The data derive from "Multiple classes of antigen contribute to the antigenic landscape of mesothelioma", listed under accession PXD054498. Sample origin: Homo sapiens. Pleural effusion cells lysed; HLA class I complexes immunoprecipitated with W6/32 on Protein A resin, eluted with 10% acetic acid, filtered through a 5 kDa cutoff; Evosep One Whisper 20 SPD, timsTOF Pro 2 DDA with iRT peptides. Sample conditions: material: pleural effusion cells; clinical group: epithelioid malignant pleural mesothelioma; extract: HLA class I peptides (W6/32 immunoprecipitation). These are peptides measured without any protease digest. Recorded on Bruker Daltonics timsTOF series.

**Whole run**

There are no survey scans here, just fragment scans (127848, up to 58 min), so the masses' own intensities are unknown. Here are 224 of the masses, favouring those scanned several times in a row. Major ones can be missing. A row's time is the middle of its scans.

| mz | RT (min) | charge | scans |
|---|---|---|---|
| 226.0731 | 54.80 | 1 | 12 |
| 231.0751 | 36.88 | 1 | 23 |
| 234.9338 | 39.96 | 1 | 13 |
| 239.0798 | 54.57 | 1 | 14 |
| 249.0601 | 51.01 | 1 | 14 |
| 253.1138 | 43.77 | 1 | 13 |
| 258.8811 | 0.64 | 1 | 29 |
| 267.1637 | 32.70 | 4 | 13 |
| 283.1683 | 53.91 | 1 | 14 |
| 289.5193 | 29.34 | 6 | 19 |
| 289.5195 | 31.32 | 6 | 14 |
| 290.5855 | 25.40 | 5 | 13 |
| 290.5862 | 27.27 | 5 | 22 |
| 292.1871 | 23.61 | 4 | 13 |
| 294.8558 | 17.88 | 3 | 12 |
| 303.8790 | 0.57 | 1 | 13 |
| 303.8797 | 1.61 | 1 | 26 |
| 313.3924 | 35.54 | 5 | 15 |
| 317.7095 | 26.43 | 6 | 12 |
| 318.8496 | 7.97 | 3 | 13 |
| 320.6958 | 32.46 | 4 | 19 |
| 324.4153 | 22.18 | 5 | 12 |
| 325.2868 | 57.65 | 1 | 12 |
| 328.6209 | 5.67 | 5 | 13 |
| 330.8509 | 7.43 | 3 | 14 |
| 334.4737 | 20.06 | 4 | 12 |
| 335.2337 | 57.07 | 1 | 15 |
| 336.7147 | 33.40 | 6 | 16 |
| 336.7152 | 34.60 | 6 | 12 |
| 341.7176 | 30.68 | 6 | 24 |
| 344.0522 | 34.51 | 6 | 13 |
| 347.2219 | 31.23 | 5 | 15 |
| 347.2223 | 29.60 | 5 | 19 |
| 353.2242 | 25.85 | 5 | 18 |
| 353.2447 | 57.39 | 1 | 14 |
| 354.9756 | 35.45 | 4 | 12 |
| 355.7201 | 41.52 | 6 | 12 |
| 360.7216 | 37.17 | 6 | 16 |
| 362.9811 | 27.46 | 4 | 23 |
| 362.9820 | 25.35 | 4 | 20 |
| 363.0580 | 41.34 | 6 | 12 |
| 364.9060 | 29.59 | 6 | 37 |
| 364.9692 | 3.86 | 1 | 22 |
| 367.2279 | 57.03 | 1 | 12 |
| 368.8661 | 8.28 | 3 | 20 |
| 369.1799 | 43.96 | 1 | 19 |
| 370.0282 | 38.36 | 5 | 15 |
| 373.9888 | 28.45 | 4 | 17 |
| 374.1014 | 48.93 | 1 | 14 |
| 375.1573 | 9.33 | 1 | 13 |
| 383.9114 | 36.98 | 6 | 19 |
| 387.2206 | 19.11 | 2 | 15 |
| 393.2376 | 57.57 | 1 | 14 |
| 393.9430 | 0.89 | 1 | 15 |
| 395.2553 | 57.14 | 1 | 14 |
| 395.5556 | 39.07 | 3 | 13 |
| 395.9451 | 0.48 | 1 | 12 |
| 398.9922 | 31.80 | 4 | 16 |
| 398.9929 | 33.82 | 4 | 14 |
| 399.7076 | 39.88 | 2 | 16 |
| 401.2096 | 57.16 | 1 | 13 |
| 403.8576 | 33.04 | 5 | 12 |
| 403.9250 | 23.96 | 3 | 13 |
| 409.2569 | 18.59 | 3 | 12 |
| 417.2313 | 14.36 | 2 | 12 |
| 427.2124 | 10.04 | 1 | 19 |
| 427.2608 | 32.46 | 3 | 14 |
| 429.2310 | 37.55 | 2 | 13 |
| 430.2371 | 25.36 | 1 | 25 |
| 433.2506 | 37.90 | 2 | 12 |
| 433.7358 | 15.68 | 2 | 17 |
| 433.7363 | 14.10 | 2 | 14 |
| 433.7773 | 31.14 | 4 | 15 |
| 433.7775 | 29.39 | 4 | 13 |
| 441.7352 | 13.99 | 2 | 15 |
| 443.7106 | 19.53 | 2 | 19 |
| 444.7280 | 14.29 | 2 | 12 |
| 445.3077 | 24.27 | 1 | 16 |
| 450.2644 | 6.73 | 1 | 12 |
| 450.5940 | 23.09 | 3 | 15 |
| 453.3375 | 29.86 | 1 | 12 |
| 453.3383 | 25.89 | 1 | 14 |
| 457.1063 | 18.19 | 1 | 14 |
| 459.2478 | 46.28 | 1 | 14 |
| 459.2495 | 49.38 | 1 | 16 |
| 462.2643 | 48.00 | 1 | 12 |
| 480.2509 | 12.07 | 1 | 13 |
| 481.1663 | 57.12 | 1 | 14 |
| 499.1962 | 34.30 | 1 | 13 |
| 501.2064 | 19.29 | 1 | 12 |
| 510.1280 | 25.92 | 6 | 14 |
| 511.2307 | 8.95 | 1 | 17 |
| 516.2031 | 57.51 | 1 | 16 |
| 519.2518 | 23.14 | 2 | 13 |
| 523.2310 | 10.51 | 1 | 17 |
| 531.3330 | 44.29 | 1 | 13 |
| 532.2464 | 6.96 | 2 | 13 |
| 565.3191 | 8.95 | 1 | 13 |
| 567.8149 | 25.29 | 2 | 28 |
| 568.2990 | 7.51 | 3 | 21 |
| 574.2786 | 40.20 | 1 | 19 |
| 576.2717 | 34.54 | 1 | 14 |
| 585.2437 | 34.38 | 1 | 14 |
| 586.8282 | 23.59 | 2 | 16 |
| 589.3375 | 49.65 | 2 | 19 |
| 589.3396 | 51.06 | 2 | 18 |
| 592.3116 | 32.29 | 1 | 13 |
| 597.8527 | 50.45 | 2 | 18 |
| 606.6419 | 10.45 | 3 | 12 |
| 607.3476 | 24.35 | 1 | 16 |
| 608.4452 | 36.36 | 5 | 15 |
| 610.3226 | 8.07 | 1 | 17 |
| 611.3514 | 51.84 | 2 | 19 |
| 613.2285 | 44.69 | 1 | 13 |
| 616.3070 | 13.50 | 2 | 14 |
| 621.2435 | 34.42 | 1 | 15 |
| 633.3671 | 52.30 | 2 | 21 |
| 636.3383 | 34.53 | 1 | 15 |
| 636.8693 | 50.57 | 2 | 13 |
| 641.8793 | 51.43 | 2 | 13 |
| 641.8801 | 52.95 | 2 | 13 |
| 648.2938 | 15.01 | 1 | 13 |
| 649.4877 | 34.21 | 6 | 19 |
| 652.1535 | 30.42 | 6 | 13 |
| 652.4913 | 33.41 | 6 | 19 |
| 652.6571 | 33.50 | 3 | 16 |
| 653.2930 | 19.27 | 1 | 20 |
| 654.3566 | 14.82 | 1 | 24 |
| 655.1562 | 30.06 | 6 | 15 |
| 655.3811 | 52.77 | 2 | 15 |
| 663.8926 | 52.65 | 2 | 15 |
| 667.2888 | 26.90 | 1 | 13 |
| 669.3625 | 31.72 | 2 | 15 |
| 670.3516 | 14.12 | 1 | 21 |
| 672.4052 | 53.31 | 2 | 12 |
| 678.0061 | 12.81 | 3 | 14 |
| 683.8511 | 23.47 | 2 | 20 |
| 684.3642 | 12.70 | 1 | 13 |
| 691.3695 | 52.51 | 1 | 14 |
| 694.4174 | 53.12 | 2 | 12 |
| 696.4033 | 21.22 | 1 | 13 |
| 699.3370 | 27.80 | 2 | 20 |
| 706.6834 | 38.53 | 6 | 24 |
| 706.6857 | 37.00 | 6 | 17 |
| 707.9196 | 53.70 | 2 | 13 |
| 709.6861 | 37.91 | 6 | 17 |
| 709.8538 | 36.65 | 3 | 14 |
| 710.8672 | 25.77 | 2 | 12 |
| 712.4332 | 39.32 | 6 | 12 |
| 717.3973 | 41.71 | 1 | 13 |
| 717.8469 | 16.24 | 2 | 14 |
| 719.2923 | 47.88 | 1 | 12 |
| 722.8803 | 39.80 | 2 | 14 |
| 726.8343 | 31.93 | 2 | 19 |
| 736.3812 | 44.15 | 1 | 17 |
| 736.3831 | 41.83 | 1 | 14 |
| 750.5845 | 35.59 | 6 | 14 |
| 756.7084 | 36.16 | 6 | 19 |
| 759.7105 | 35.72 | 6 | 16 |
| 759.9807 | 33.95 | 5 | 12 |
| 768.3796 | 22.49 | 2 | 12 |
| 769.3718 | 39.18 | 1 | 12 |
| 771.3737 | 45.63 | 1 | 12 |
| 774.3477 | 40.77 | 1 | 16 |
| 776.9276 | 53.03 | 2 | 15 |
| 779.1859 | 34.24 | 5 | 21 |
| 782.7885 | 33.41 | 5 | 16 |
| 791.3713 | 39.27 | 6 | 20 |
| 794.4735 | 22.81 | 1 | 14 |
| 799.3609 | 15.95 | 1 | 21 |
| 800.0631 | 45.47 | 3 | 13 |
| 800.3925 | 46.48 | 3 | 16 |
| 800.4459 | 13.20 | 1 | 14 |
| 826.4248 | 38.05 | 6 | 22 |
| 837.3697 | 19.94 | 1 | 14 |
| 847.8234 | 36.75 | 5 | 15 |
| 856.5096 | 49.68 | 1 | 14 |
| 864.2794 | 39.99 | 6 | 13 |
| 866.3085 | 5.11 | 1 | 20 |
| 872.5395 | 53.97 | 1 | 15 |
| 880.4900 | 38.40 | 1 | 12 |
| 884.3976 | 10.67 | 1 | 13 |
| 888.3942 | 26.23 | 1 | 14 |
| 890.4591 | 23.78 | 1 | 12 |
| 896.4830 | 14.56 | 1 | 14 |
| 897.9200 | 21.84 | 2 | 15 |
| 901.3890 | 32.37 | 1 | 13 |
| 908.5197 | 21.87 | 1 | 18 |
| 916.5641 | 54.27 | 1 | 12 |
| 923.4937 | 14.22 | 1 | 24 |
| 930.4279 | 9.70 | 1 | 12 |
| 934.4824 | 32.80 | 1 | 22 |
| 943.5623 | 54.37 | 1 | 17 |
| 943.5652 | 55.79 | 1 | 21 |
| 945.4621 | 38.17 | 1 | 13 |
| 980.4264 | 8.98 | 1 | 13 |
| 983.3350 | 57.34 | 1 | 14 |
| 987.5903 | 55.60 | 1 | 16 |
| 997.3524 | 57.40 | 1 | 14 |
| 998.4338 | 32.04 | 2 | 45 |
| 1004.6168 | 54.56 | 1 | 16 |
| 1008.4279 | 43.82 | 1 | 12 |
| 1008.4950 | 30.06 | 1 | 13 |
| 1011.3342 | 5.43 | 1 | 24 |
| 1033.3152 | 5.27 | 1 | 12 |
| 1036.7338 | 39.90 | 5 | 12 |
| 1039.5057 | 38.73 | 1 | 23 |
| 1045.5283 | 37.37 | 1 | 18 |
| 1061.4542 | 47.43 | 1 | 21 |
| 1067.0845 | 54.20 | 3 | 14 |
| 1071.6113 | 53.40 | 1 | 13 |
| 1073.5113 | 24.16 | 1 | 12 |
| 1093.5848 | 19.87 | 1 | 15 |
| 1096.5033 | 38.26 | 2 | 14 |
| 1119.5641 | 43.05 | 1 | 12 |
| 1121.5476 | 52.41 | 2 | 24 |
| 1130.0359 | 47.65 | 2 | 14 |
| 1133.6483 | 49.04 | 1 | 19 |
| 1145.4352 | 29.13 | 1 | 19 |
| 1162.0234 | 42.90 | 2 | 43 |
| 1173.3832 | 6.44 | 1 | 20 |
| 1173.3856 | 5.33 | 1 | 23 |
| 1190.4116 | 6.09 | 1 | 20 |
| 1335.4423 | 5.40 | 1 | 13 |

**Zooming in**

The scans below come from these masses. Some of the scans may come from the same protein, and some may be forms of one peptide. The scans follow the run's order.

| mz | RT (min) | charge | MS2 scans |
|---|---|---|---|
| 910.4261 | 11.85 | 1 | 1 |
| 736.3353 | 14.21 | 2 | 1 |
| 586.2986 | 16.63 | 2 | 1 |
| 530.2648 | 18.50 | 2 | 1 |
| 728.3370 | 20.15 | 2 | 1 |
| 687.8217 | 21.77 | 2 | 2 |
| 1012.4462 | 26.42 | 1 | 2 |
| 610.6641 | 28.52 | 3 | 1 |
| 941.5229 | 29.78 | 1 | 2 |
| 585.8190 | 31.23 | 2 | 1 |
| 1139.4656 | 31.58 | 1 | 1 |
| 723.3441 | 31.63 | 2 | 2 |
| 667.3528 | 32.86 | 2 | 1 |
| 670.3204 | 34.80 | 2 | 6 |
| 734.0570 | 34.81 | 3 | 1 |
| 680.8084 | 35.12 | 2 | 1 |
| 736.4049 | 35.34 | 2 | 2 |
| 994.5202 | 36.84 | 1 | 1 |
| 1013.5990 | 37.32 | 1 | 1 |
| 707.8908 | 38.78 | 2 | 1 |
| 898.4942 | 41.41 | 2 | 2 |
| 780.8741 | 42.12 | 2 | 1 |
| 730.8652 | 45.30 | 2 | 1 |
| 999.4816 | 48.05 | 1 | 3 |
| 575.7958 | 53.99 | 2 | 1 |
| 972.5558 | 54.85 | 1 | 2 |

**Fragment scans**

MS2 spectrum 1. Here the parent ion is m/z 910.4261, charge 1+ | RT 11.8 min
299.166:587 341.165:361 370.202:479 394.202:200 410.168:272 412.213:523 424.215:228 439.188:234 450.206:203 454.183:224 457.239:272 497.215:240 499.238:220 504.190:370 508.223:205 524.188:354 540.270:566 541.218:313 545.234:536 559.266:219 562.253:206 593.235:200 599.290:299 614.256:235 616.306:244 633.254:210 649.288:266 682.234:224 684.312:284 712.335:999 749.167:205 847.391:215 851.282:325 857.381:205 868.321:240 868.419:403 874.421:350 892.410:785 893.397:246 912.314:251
Fragment matches: y4 at 454.183 | y5 at 541.218 | b3 at 299.166 | b4 at 370.202 | b5 at 457.239 | y5-NH3 at 524.188 | b6-H2O at 540.270 | precursor-H2O at 892.410 | precursor-NH3 at 893.397
Shortlist:
* AINASTGNY [fairly high]
Protein: Plasminogen activator inhibitor 2 (SERPINB2, P05120)

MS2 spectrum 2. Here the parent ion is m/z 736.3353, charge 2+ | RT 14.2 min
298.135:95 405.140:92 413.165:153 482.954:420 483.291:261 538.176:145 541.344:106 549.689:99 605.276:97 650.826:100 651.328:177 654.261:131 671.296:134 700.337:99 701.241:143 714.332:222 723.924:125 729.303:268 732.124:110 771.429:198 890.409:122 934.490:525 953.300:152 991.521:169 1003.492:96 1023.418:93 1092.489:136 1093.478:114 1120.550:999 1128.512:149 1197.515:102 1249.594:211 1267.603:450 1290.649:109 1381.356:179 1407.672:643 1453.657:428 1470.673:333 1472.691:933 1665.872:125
Fragment matches: y5 at 538.176 | y6 at 701.241 | b5 at 541.344 | b7 at 771.429 | b8 at 934.490 | b9 at 991.521 | b10 at 1120.550 | b11 at 1267.603 | y9-CH4SO at 1023.418 | b11-H2O at 1249.594 | int GEM(ox)A at 405.140
Shortlist:
* VATLRETYGEM(ox)AD [high]
Protein: Albumin (ALB, P02768)

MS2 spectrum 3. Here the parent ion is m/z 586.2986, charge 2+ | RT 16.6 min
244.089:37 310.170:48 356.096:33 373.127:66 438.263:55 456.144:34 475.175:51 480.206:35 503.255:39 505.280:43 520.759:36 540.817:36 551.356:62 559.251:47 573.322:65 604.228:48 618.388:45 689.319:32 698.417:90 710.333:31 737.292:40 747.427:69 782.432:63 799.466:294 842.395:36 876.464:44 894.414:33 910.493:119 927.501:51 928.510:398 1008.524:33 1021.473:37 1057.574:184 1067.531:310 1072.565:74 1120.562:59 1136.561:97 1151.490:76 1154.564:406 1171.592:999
Fragment matches: y2 at 310.170 | y3 at 438.263 | y4 at 551.356 | y5 at 698.417 | y6 at 799.466 | y7 at 928.510 | y8 at 1057.574 | b2 at 244.089 | b3 at 373.127 | y6-NH3 at 782.432 | y7-H2O at 910.493 | y8-NH3^2+ at 520.759 | b3-NH3 at 356.096 | b5-NH3 at 604.228 | precursor at 1171.592
Shortlist:
* NEETFLKKY [high]
Protein: Albumin (ALB, P02768)

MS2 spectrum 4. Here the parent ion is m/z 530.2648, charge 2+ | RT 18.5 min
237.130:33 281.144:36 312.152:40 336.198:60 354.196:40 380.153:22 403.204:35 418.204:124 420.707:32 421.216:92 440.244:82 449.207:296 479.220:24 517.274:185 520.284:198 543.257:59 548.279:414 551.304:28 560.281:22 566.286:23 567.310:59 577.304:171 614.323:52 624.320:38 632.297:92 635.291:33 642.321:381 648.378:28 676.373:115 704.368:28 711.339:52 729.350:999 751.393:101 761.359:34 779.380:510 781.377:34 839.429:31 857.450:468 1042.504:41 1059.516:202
Fragment matches: y2 at 281.144 | y3 at 418.204 | y4 at 517.274 | y5 at 632.297 | y6 at 729.350 | y7 at 857.450 | b5 at 543.257 | b6 at 642.321 | b7 at 779.380 | y6-H2O at 711.339 | y7-H2O at 839.429 | y7-NH3^2+ at 420.707 | a6 at 614.323 | a7 at 751.393 | precursor at 1059.516 | int VH at 237.130 | int PDV at 312.152 | int VHV at 336.198 | int VKPD at 440.244 | int PDVH at 449.207 | int PDVHV at 548.279
Shortlist:
* CVKPDVHVY [high]
Protein: Adaptin ear-binding coat-associated protein 2 (NECAP2, Q9NVZ3)

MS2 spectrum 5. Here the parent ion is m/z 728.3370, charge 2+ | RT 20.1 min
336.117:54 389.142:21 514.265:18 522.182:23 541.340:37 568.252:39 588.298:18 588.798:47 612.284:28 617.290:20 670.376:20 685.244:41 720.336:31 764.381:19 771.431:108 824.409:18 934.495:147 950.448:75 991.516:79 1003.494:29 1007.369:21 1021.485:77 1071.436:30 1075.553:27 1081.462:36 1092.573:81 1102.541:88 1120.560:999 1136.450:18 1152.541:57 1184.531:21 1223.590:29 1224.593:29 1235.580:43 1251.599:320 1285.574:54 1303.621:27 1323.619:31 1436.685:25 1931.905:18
Compared with scan 2, this peptide measures about 16.00 Da lighter. The peaks in common include scan 2's b5, b7, b8, b9 and b10. Moved by the same mass: that scan's b11 to 1251.599, y5 to 522.182, y6 to 685.244.
Fragment matches: y3 at 336.117 | y5 at 522.182 | y6 at 685.244 | y9 at 1071.436 | y10 at 1184.531 | y11 at 1285.574 | b5 at 541.340 | b6 at 670.376 | b7 at 771.431 | b8 at 934.495 | b9 at 991.516 | b10 at 1120.560 | b11 at 1251.599 | b10-H2O at 1102.541 | b11-H2O^2+ at 617.290 | a10 at 1092.573 | a11 at 1223.590 | int GEMA at 389.142 | a11 M+1 at 1224.593
Shortlist:
* VATLRETYGEMAD [high]
Protein: Albumin (ALB, P02768)

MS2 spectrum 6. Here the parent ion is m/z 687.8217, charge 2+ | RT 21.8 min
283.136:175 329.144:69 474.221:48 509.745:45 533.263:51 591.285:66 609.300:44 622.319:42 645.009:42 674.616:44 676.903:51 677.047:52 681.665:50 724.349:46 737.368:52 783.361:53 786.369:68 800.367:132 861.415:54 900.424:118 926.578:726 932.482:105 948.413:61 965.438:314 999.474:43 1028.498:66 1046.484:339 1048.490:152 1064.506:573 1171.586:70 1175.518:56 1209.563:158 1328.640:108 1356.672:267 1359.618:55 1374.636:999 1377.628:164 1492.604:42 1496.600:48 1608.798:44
Fragment matches: y2 at 329.144 | y8 at 965.438 | y9 at 1064.506 | b6 at 724.349 | b7 at 861.415 | b8 at 932.482 | b9 at 1046.484 | b10 at 1209.563 | y8-NH3 at 948.413 | y8-H2O^2+ at 474.221 | b9-H2O at 1028.498 | a2 at 283.136 | precursor at 1374.636
Shortlist:
* YFVGKEHANYF [high]
Protein: Signal-induced proliferation-associated 1-like protein 3 (SIPA1L3, O60292)

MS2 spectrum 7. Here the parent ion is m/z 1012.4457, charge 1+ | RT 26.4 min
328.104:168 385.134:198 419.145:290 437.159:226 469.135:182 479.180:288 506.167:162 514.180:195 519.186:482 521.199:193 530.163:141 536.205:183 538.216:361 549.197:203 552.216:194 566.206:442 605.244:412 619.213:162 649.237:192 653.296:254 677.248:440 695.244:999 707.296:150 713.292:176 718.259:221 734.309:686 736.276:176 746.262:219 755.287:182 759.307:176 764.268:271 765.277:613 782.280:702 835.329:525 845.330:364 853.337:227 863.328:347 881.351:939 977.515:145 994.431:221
Fragment matches: b5 at 566.206 | b6 at 695.244 | b7 at 782.280 | b8 at 881.351 | b4-H2O at 385.134 | b6-H2O at 677.248 | b7-H2O at 764.268 | b8-H2O at 863.328 | a5 at 538.216 | precursor-H2O at 994.431
Shortlist:
* EESGYESVL [high]
Protein: Adaptin ear-binding coat-associated protein 2 (NECAP2, Q9NVZ3)

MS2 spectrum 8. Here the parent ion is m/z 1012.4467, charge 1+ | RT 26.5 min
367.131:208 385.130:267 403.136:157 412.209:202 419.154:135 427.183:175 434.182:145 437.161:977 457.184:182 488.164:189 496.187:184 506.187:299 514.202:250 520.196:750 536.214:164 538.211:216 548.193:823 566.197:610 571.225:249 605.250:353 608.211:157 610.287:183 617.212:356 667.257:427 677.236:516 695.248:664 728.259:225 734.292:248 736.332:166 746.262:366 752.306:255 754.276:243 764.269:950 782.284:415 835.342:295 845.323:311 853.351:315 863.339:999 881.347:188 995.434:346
Same precursor as scan 7 and at about the same time. Shared peaks include that scan's b5, b6, b7 and b8.
Fragment matches: y5 at 610.287 | b4 at 403.136 | b5 at 566.197 | b6 at 695.248 | b7 at 782.284 | b8 at 881.347 | y7-H2O at 736.332 | b4-H2O at 385.130 | b5-H2O at 548.193 | b6-H2O at 677.236 | b7-H2O at 764.269 | b8-H2O at 863.339 | a5 at 538.211 | a6 at 667.257 | a7 at 754.276 | a8 at 853.351 | precursor-NH3 at 995.434 | int ESGY at 437.161
Shortlist:
* EESGYESVL [high]
Protein: Adaptin ear-binding coat-associated protein 2 (NECAP2, Q9NVZ3)

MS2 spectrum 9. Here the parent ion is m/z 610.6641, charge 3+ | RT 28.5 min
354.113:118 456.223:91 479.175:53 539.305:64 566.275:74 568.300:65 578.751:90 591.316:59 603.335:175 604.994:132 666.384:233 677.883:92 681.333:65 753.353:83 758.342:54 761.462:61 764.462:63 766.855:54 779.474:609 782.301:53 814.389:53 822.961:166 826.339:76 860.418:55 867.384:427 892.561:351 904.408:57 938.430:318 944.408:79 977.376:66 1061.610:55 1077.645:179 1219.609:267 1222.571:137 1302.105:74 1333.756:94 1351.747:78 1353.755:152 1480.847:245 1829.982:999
Fragment matches: y5 at 666.384 | y6 at 779.474 | y7 at 892.561 | y9 at 1077.645 | y9^2+ at 539.305 | y10^2+ at 603.335 | y12 at 1480.847 | b6 at 753.353 | b7 at 867.384 | b8 at 938.430 | y6-H2O at 761.462 | precursor-NH3^3+ at 604.994 | precursor at 1829.982
Shortlist:
* GEYKFQNALLVRYTK [high]
Protein: Albumin (ALB, P02768)

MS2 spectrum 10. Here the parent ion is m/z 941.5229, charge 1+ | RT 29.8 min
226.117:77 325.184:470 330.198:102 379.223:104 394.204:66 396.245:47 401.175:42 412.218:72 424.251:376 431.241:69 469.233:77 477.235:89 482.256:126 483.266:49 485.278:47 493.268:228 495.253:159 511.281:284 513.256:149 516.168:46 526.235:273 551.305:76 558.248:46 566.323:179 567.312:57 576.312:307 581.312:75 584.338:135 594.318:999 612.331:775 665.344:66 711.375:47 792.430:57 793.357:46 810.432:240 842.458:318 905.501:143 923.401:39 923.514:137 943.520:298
Fragment matches: y3 at 330.198 | y4 at 431.241 | y8 at 842.458 | b3 at 325.184 | b4 at 424.251 | b5 at 511.281 | b6 at 612.331 | b8 at 810.432 | b5-H2O at 493.268 | b6-H2O at 594.318 | b8-H2O at 792.430 | a6 at 584.338 | precursor-H2O at 923.514 | int PQ at 226.117 | int PQVS at 412.218 | int PQVST at 513.256
Shortlist:
* VPQVSTPTL [high]
Protein: Albumin (ALB, P02768)

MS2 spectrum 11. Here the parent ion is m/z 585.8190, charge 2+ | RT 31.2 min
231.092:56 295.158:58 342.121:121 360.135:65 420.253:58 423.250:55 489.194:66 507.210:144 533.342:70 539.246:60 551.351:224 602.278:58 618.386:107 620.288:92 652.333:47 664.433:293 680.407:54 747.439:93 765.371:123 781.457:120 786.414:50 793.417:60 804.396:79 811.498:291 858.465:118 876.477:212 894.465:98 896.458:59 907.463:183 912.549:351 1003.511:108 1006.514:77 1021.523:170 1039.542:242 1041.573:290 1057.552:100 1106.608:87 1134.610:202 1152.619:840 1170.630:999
Fragment matches: y2 at 295.158 | y3 at 423.250 | y4 at 551.351 | y5 at 664.433 | y6 at 811.498 | y7 at 912.549 | y8 at 1041.573 | b3 at 360.135 | b4 at 507.210 | b5 at 620.288 | b7 at 876.477 | b8 at 1039.542 | y4-H2O at 533.342 | b3-H2O at 342.121 | b4-H2O at 489.194 | b5-H2O at 602.278 | b7-H2O at 858.465 | b8-H2O at 1021.523 | a2 at 231.092 | precursor at 1170.630 | int KKY at 420.253
Shortlist:
* EETFLKKYL [high]
Protein: Albumin (ALB, P02768)

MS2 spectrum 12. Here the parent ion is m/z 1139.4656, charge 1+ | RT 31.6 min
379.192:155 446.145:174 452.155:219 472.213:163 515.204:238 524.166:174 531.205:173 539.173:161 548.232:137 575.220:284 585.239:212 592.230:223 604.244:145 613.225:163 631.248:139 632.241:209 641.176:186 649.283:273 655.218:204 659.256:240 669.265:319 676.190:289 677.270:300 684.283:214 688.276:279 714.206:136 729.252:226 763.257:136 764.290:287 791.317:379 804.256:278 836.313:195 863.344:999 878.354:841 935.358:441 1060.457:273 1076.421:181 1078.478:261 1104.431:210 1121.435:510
Fragment matches: y5 at 592.230 | y7 at 764.290 | y8 at 863.344 | b5 at 548.232 | b6 at 677.270 | b7 at 791.317 | b8 at 878.354 | b9 at 935.358 | b6-H2O at 659.256 | a6 at 649.283 | precursor-H2O at 1121.435 | int DENS at 446.145
Shortlist:
* FEVGDENSGW [high]
Protein: General vesicular transport factor p115 (USO1, O60763)

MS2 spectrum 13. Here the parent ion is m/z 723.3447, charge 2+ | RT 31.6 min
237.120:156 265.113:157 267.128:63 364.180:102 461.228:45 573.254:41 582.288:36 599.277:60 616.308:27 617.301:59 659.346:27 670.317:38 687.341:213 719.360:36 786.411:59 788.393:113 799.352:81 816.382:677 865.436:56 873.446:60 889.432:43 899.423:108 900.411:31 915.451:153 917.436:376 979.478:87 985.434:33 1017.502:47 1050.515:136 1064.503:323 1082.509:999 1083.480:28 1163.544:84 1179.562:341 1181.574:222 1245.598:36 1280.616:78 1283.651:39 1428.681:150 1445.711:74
Fragment matches: y2 at 267.128 | y8 at 985.434 | y9 at 1082.509 | y10 at 1181.574 | b2 at 265.113 | b3 at 364.180 | b4 at 461.228 | b7 at 865.436 | b8 at 979.478 | b9 at 1050.515 | b10 at 1179.562 | b11 at 1280.616 | y9-H2O at 1064.503 | y10-H2O at 1163.544 | y10-H2O^2+ at 582.288 | a2 at 237.120 | int PKEFN at 616.308 | int PKEFNA at 687.341
Shortlist:
* TYVPKEFNAETF [high]
Protein: Albumin (ALB, P02768)

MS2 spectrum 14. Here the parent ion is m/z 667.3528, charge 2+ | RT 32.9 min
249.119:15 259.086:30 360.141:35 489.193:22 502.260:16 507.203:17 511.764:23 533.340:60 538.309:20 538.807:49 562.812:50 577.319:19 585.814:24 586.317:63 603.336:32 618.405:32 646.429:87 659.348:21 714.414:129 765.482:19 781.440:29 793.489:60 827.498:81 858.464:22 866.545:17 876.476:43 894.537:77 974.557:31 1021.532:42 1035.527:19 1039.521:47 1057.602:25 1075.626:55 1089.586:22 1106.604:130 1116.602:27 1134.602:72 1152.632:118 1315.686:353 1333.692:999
Against scan 11, the neutral mass is about 163.07 Da heavier. Shared peaks include that scan's b3, b4, b7 and b8. Shifted by that mass: scan 11's y3 to 586.317 (y4 here), y4 to 714.414 (y5 here), y5 to 827.498 (y6 here), y6 to 974.557 (y7 here), y7 to 1075.626 (y8 here).
Fragment matches: y4 at 586.317 | y5 at 714.414 | y6 at 827.498 | y7 at 974.557 | y8 at 1075.626 | y8^2+ at 538.309 | b2 at 259.086 | b3 at 360.141 | b4 at 507.203 | b7 at 876.476 | b8 at 1039.521 | b9 at 1152.632 | y8-H2O at 1057.602 | b4-H2O at 489.193 | b7-H2O at 858.464 | b8-H2O at 1021.532 | b8-NH3^2+ at 511.764 | b9-H2O at 1134.602 | precursor at 1333.692 | int LKKY at 533.340
Shortlist:
* EETFLKKYLY [high]
Protein: Albumin (ALB, P02768)

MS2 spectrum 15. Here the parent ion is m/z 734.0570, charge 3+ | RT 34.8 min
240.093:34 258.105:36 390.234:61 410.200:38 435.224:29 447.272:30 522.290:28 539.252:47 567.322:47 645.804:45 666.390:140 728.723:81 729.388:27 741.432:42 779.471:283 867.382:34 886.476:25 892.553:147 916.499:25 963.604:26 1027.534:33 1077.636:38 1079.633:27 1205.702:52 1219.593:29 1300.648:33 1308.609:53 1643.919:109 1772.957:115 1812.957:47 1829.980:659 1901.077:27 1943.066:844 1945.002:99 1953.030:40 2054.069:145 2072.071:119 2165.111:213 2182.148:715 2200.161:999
Compared with scan 9, this peptide measures about 370.18 Da heavier. The peaks in common include that scan's y5, y6, y7 and y9. Shifted by that mass: scan 9's b8 to 1308.609 (b11 here).
Fragment matches: y4 at 567.322 | y5 at 666.390 | y6 at 779.471 | y6^2+ at 390.234 | y7 at 892.553 | y8 at 963.604 | y9 at 1077.636 | y10 at 1205.702 | y13 at 1643.919 | y14 at 1772.957 | y15 at 1829.980 | y16 at 1943.066 | b2 at 258.105 | b11 at 1308.609 | b16 at 1953.030 | b17 at 2054.069 | b17^2+ at 1027.534 | y15-NH3 at 1812.957 | b2-H2O at 240.093 | b4-H2O at 410.200 | b5-H2O at 539.252 | b11-H2O^2+ at 645.804 | b15-H2O^2+ at 886.476 | precursor at 2200.161
Shortlist:
* EQLGEYKFQNALLVRYTK [high]
Protein: Albumin (ALB, P02768)

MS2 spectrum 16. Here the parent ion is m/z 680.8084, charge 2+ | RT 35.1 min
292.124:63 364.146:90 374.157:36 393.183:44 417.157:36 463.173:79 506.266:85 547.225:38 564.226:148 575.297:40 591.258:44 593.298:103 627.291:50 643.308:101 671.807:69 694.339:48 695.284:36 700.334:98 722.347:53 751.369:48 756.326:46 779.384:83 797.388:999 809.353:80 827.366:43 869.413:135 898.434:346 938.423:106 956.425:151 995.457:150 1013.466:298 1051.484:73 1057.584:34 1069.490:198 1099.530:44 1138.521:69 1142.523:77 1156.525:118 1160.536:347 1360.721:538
Fragment matches: y2 at 292.124 | y4 at 506.266 | y5 at 643.308 | y6 at 700.334 | y7 at 797.388 | y8 at 898.434 | y9 at 1013.466 | y10 at 1160.536 | b4 at 463.173 | b5 at 564.226 | b9 at 956.425 | b10 at 1069.490 | b11 at 1156.525 | y7-H2O at 779.384 | y9-H2O at 995.457 | y10-H2O at 1142.523 | b9-H2O at 938.423 | b10-H2O at 1051.484 | b11-H2O at 1138.521 | precursor-H2O^2+ at 671.807 | int FDT at 364.146 | int TPGH at 393.183 | int PGHTLS at 593.298
Shortlist:
* AEFDTPGHTLSW [high]
Protein: Beta-hexosaminidase subunit alpha (HEXA, P06865)

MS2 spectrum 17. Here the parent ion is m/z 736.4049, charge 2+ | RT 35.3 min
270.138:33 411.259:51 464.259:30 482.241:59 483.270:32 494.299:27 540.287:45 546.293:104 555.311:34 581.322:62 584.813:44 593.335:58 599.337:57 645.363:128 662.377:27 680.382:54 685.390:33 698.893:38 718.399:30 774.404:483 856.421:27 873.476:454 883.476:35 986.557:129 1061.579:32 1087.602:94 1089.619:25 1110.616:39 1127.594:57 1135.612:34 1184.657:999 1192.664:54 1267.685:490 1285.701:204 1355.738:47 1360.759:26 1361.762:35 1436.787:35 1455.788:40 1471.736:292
Fragment matches: y5 at 546.293 | y6 at 645.363 | y7 at 774.404 | y8 at 873.476 | y9 at 986.557 | y10 at 1087.602 | y11 at 1184.657 | y12 at 1285.701 | b6 at 599.337 | b13^2+ at 698.893 | y12-H2O at 1267.685 | b6-H2O at 581.322 | int PTLV at 411.259
Shortlist:
* VSTPTLVEVSRNLG [high]
Protein: Albumin (ALB, P02768)

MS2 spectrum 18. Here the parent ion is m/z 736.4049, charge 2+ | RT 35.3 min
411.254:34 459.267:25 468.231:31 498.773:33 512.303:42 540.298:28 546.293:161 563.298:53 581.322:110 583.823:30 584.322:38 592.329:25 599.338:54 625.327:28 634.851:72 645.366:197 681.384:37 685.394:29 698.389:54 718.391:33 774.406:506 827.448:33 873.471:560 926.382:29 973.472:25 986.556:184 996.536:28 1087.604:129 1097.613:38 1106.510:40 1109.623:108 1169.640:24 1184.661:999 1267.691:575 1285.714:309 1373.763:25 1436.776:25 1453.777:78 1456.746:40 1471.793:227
Same precursor as scan 17 and at about the same time. Shared peaks include that scan's y5, y6, y7, y8, y9, y10, y11 and y12.
Fragment matches: y4 at 459.267 | y5 at 546.293 | y6 at 645.366 | y7 at 774.406 | y8 at 873.471 | y9 at 986.556 | y10 at 1087.604 | y11 at 1184.661 | y12 at 1285.714 | b6 at 599.338 | b8 at 827.448 | b11 at 1169.640 | y11-H2O^2+ at 583.823 | y11-NH3^2+ at 584.322 | y12-H2O at 1267.691 | y12-NH3^2+ at 634.851 | b6-H2O at 581.322 | precursor at 1471.793 | int PTLV at 411.254 | int PTLVE at 540.298
Shortlist:
* VSTPTLVEVSRNLG [high]
Protein: Albumin (ALB, P02768)

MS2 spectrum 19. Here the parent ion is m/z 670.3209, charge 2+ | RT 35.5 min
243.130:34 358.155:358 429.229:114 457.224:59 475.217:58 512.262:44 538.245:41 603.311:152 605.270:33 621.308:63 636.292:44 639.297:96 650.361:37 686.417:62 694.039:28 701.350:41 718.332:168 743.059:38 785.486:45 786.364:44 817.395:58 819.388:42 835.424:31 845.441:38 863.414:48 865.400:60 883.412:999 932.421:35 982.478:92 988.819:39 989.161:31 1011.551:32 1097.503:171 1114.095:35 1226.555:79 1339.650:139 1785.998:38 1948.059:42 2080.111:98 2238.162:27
Fragment matches: y4 at 538.245 | y5 at 639.297 | y6 at 786.364 | y7 at 883.412 | y8 at 982.478 | y9 at 1097.503 | y10 at 1226.555 | b2 at 243.130 | b3 at 358.155 | b4 at 457.224 | b6 at 701.350 | y7-H2O at 865.400 | y10-NH3^2+ at 605.270 | a4 at 429.229 | int PFTE at 475.217 | int PFTEK at 603.311 | int PFTEKD at 718.332
Shortlist:
* IEDVPFTEKDF [high]
Protein: Ribonuclease kappa (RNASEK, Q6P5S7)

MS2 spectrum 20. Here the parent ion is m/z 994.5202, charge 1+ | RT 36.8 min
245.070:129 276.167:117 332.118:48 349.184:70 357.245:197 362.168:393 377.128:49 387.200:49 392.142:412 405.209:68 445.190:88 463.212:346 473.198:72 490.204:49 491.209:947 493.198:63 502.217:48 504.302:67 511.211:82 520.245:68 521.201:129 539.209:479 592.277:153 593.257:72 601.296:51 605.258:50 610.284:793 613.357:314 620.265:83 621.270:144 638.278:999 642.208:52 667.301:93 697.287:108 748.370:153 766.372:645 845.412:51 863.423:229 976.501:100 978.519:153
Fragment matches: y3 at 357.245 | y6 at 748.370 | b3 at 362.168 | b4 at 491.209 | b5 at 638.278 | b6 at 766.372 | b7 at 863.423 | b4-H2O at 473.198 | b5-H2O at 620.265 | b7-H2O at 845.412 | a4 at 463.212 | a5 at 610.284 | precursor-H2O at 976.501 | int DE at 245.070 | int FK at 276.167 | int EFK-H2O at 387.200 | int FDE at 392.142 | int EFK at 405.209 | int FDEF at 539.209
Shortlist:
* VFDEFKPL [high]
Protein: Albumin (ALB, P02768)

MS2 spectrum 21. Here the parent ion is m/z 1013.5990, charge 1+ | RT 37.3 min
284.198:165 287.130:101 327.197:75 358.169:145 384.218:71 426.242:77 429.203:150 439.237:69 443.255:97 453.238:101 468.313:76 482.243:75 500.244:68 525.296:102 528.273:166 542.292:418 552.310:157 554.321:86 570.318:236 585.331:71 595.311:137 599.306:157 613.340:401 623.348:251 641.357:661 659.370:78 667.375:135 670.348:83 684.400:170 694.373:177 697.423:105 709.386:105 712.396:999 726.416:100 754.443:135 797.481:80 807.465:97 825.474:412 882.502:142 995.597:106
Fragment matches: y7 at 659.370 | b3 at 284.198 | b6 at 570.318 | b7 at 641.357 | b8 at 712.396 | b9 at 825.474 | b10 at 882.502 | b6-H2O at 552.310 | b7-H2O at 623.348 | b8-H2O at 694.373 | b9-H2O at 807.465 | a8 at 684.400 | a9 at 797.481 | precursor-H2O at 995.597 | int ASQ at 287.130 | int AASQ at 358.169 | int QAAL at 384.218
Shortlist:
* LVAASQAALGL [high]
Protein: Albumin (ALB, P02768)

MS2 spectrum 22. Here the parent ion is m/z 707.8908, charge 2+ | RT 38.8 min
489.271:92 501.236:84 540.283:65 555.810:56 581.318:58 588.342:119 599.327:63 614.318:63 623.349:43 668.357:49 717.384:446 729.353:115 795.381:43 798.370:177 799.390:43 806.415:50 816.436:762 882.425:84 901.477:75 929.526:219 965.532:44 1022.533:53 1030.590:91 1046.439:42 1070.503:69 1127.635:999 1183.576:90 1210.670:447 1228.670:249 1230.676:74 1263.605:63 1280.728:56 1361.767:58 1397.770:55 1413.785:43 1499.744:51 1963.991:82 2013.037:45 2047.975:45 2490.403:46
Compared with scan 17, the neutral mass is about 57.03 Da lighter. The peaks in common include that scan's b6. Moved by the same mass: that scan's y5 to 489.271 (y4 here), y6 to 588.342 (y5 here), y7 to 717.384 (y6 here), y8 to 816.436 (y7 here), y9 to 929.526 (y8 here).
Fragment matches: y4 at 489.271 | y5 at 588.342 | y6 at 717.384 | y7 at 816.436 | y8 at 929.526 | y9 at 1030.590 | y10 at 1127.635 | y11 at 1228.670 | b6 at 599.327 | y7-NH3 at 799.390 | y10-NH3^2+ at 555.810 | y11-H2O at 1210.670 | b6-H2O at 581.318
Shortlist:
* VSTPTLVEVSRNL [high]
Protein: Albumin (ALB, P02768)

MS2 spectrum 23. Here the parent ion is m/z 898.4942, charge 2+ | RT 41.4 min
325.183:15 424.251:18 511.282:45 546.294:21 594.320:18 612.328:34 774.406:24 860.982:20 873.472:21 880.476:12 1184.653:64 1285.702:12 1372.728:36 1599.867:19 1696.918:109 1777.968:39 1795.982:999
Against scan 17, this peptide measures about 324.18 Da heavier. The peaks in common include that scan's y5, y7, y8, y11 and y12. Shifted by that mass, divided by the ion's charge: scan 17's b13^2+ to 860.982 (b16^2+ here).
Fragment matches: y5 at 546.294 | y7 at 774.406 | y8 at 873.472 | y11 at 1184.653 | y12 at 1285.702 | y13 at 1372.728 | y15 at 1599.867 | y16 at 1696.918 | b3 at 325.183 | b4 at 424.251 | b5 at 511.282 | b6 at 612.328 | b16^2+ at 860.982 | b6-H2O at 594.320 | precursor at 1795.982
Shortlist:
* VPQVSTPTLVEVSRNLG [high]
Protein: Albumin (ALB, P02768)

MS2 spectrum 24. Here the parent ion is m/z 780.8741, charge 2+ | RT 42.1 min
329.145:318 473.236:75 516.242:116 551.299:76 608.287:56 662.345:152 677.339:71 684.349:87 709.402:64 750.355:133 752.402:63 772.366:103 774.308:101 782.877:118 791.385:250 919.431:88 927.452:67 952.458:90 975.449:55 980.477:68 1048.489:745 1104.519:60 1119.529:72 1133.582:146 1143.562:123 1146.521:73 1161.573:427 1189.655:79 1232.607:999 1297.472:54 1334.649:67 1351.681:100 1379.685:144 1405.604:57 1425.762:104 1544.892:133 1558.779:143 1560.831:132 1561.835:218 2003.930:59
Fragment matches: y2 at 329.145 | b5 at 662.345 | b6 at 791.385 | b7 at 919.431 | b8 at 1048.489 | b9 at 1161.573 | b10 at 1232.607 | b11 at 1379.685 | b8-NH3^2+ at 516.242 | b9-H2O at 1143.562 | b10-NH3^2+ at 608.287 | a9 at 1133.582 | a11 at 1351.681 | precursor-NH3^2+ at 772.366
Shortlist:
* KQYELEQELAFY [high]
Protein: Centriolin (CNTRL, Q7Z7A1)

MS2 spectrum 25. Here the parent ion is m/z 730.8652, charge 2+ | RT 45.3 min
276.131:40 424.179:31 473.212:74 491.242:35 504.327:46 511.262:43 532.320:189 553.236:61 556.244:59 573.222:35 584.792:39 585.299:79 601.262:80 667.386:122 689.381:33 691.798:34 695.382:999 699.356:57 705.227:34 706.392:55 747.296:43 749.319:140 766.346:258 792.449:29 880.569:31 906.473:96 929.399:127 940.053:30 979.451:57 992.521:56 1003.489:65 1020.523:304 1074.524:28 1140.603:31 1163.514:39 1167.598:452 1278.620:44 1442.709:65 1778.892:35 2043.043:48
Fragment matches: y6 at 766.346 | y7 at 929.399 | b4 at 532.320 | b5 at 695.382 | b6 at 792.449 | b7 at 906.473 | b8 at 1020.523 | b9 at 1167.598 | y2-H2O at 276.131 | y3-NH3 at 424.179 | y6-NH3 at 749.319 | b8-NH3 at 1003.489 | b10-NH3 at 1278.620 | a4 at 504.327 | a5 at 667.386 | a8 at 992.521 | int PNNF at 473.212 | int PNNFQ at 601.262
Shortlist:
* RYVLYPNNFQF [high]
Protein: Beta-hexosaminidase subunit alpha (HEXA, P06865)

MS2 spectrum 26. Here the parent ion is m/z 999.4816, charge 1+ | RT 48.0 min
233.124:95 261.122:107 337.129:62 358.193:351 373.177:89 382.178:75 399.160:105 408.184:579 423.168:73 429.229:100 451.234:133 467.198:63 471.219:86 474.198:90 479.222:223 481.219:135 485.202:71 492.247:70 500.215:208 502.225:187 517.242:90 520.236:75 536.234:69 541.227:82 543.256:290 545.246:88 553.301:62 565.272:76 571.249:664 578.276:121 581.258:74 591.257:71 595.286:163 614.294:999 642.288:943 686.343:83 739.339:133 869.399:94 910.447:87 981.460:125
Fragment matches: y3 at 358.193 | y4 at 429.229 | b2 at 261.122 | b3 at 408.184 | b4 at 571.249 | b5 at 642.288 | b6 at 739.339 | a2 at 233.124 | a4 at 543.256 | a5 at 614.294 | precursor-H2O at 981.460 | int FYA at 382.178 | int YFY at 474.198 | int FYAP at 479.222
Shortlist:
* PYFYAPEL [high]
Protein: Albumin (ALB, P02768)

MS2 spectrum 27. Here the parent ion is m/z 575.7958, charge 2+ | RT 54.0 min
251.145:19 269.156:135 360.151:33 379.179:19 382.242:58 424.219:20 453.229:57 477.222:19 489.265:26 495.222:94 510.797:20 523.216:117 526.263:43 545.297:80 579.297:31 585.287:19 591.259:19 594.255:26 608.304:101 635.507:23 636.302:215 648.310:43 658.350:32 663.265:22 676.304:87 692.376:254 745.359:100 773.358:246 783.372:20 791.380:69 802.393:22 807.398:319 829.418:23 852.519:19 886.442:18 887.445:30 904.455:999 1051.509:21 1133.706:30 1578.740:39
Fragment matches: y2 at 269.156 | y3 at 382.242 | y4 at 545.297 | y5 at 692.376 | y6 at 807.398 | y7 at 904.455 | y8 at 1051.509 | y8^2+ at 526.263 | y2-H2O at 251.145 | y7-H2O at 886.442 | int FPD at 360.151 | int FYL at 424.219 | int PDFY at 523.216 | int PDFYL at 636.302 | int PDFYLH at 773.358
Shortlist:
* VFPDFYLHL [high]
Protein: Beta-hexosaminidase subunit alpha (HEXA, P06865)

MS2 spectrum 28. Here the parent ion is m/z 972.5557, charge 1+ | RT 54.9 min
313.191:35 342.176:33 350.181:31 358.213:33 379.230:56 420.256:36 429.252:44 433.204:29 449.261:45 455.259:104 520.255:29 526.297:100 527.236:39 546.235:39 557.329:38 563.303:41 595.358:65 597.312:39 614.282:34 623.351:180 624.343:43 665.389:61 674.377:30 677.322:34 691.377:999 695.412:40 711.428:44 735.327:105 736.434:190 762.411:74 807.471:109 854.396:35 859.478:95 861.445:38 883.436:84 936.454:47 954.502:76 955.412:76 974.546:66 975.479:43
Fragment matches: y6 at 691.377 | y7 at 762.411 | b4 at 379.230 | b6 at 623.351 | b7 at 736.434 | b8 at 807.471 | a6 at 595.358 | int PPF at 342.176 | int PFI at 358.213 | int PFIA at 429.252 | int PPFI at 455.259 | int PPFIA at 526.297
Shortlist:
* LPAPPFIAF [high]
Protein: Sialate O-acetylesterase (SIAE, Q9HAT2)

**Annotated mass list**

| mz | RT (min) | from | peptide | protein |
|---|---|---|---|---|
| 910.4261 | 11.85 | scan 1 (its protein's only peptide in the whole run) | AINASTGNY | SERPINB2 (rests on one peptide) |
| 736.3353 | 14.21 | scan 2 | VATLRETYGEM(ox)AD | ALB |
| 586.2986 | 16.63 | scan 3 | NEETFLKKY | ALB |
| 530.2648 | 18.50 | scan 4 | CVKPDVHVY | NECAP2 |
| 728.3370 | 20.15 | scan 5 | VATLRETYGEMAD | ALB |
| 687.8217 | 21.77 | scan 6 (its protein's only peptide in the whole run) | YFVGKEHANYF | SIPA1L3 (rests on one peptide) |
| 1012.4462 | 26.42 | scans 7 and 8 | EESGYESVL | NECAP2 |
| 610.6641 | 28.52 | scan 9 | GEYKFQNALLVRYTK | ALB |
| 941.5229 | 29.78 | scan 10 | VPQVSTPTL | ALB |
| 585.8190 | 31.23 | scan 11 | EETFLKKYL | ALB |
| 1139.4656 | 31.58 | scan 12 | FEVGDENSGW | USO1 |
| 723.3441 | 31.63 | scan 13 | TYVPKEFNAETF | ALB |
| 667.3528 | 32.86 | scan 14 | EETFLKKYLY | ALB |
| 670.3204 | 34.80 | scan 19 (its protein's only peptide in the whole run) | IEDVPFTEKDF | RNASEK (rests on one peptide) |
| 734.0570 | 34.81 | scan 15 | EQLGEYKFQNALLVRYTK | ALB |
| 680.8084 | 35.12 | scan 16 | AEFDTPGHTLSW | HEXA |
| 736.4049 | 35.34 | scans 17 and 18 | VSTPTLVEVSRNLG | ALB |
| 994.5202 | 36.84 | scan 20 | VFDEFKPL | ALB |
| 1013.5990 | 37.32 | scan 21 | LVAASQAALGL | ALB |
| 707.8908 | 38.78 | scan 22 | VSTPTLVEVSRNL | ALB |
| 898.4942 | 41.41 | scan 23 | VPQVSTPTLVEVSRNLG | ALB |
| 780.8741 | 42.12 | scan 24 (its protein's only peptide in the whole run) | KQYELEQELAFY | CNTRL (rests on one peptide) |
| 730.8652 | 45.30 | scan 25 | RYVLYPNNFQF | HEXA |
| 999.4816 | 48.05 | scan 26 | PYFYAPEL | ALB |
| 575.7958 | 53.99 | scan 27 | VFPDFYLHL | HEXA |
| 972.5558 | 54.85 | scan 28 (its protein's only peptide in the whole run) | LPAPPFIAF | SIAE (rests on one peptide) |

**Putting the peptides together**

- Scans 2, 3, 5, 9, 10, 11, 13, 14, 15, 17, 18, 20, 21, 22, 23 and 26: 14 peptides of Albumin (ALB, P02768). These scans cover residues 101-113, 154-164, 171-178, 397-404, 420-437, 439-455, 520-531 and 599-609 of its 609 residues.
- Scans 4, 7 and 8: 2 peptides of Adaptin ear-binding coat-associated protein 2 (NECAP2, Q9NVZ3). These scans cover residues 2-19 of its 263 residues.
- Scans 16, 25 and 27: 3 peptides of Beta-hexosaminidase subunit alpha (HEXA, P06865). These scans cover residues 36-46, 255-266 and 311-319 of its 529 residues.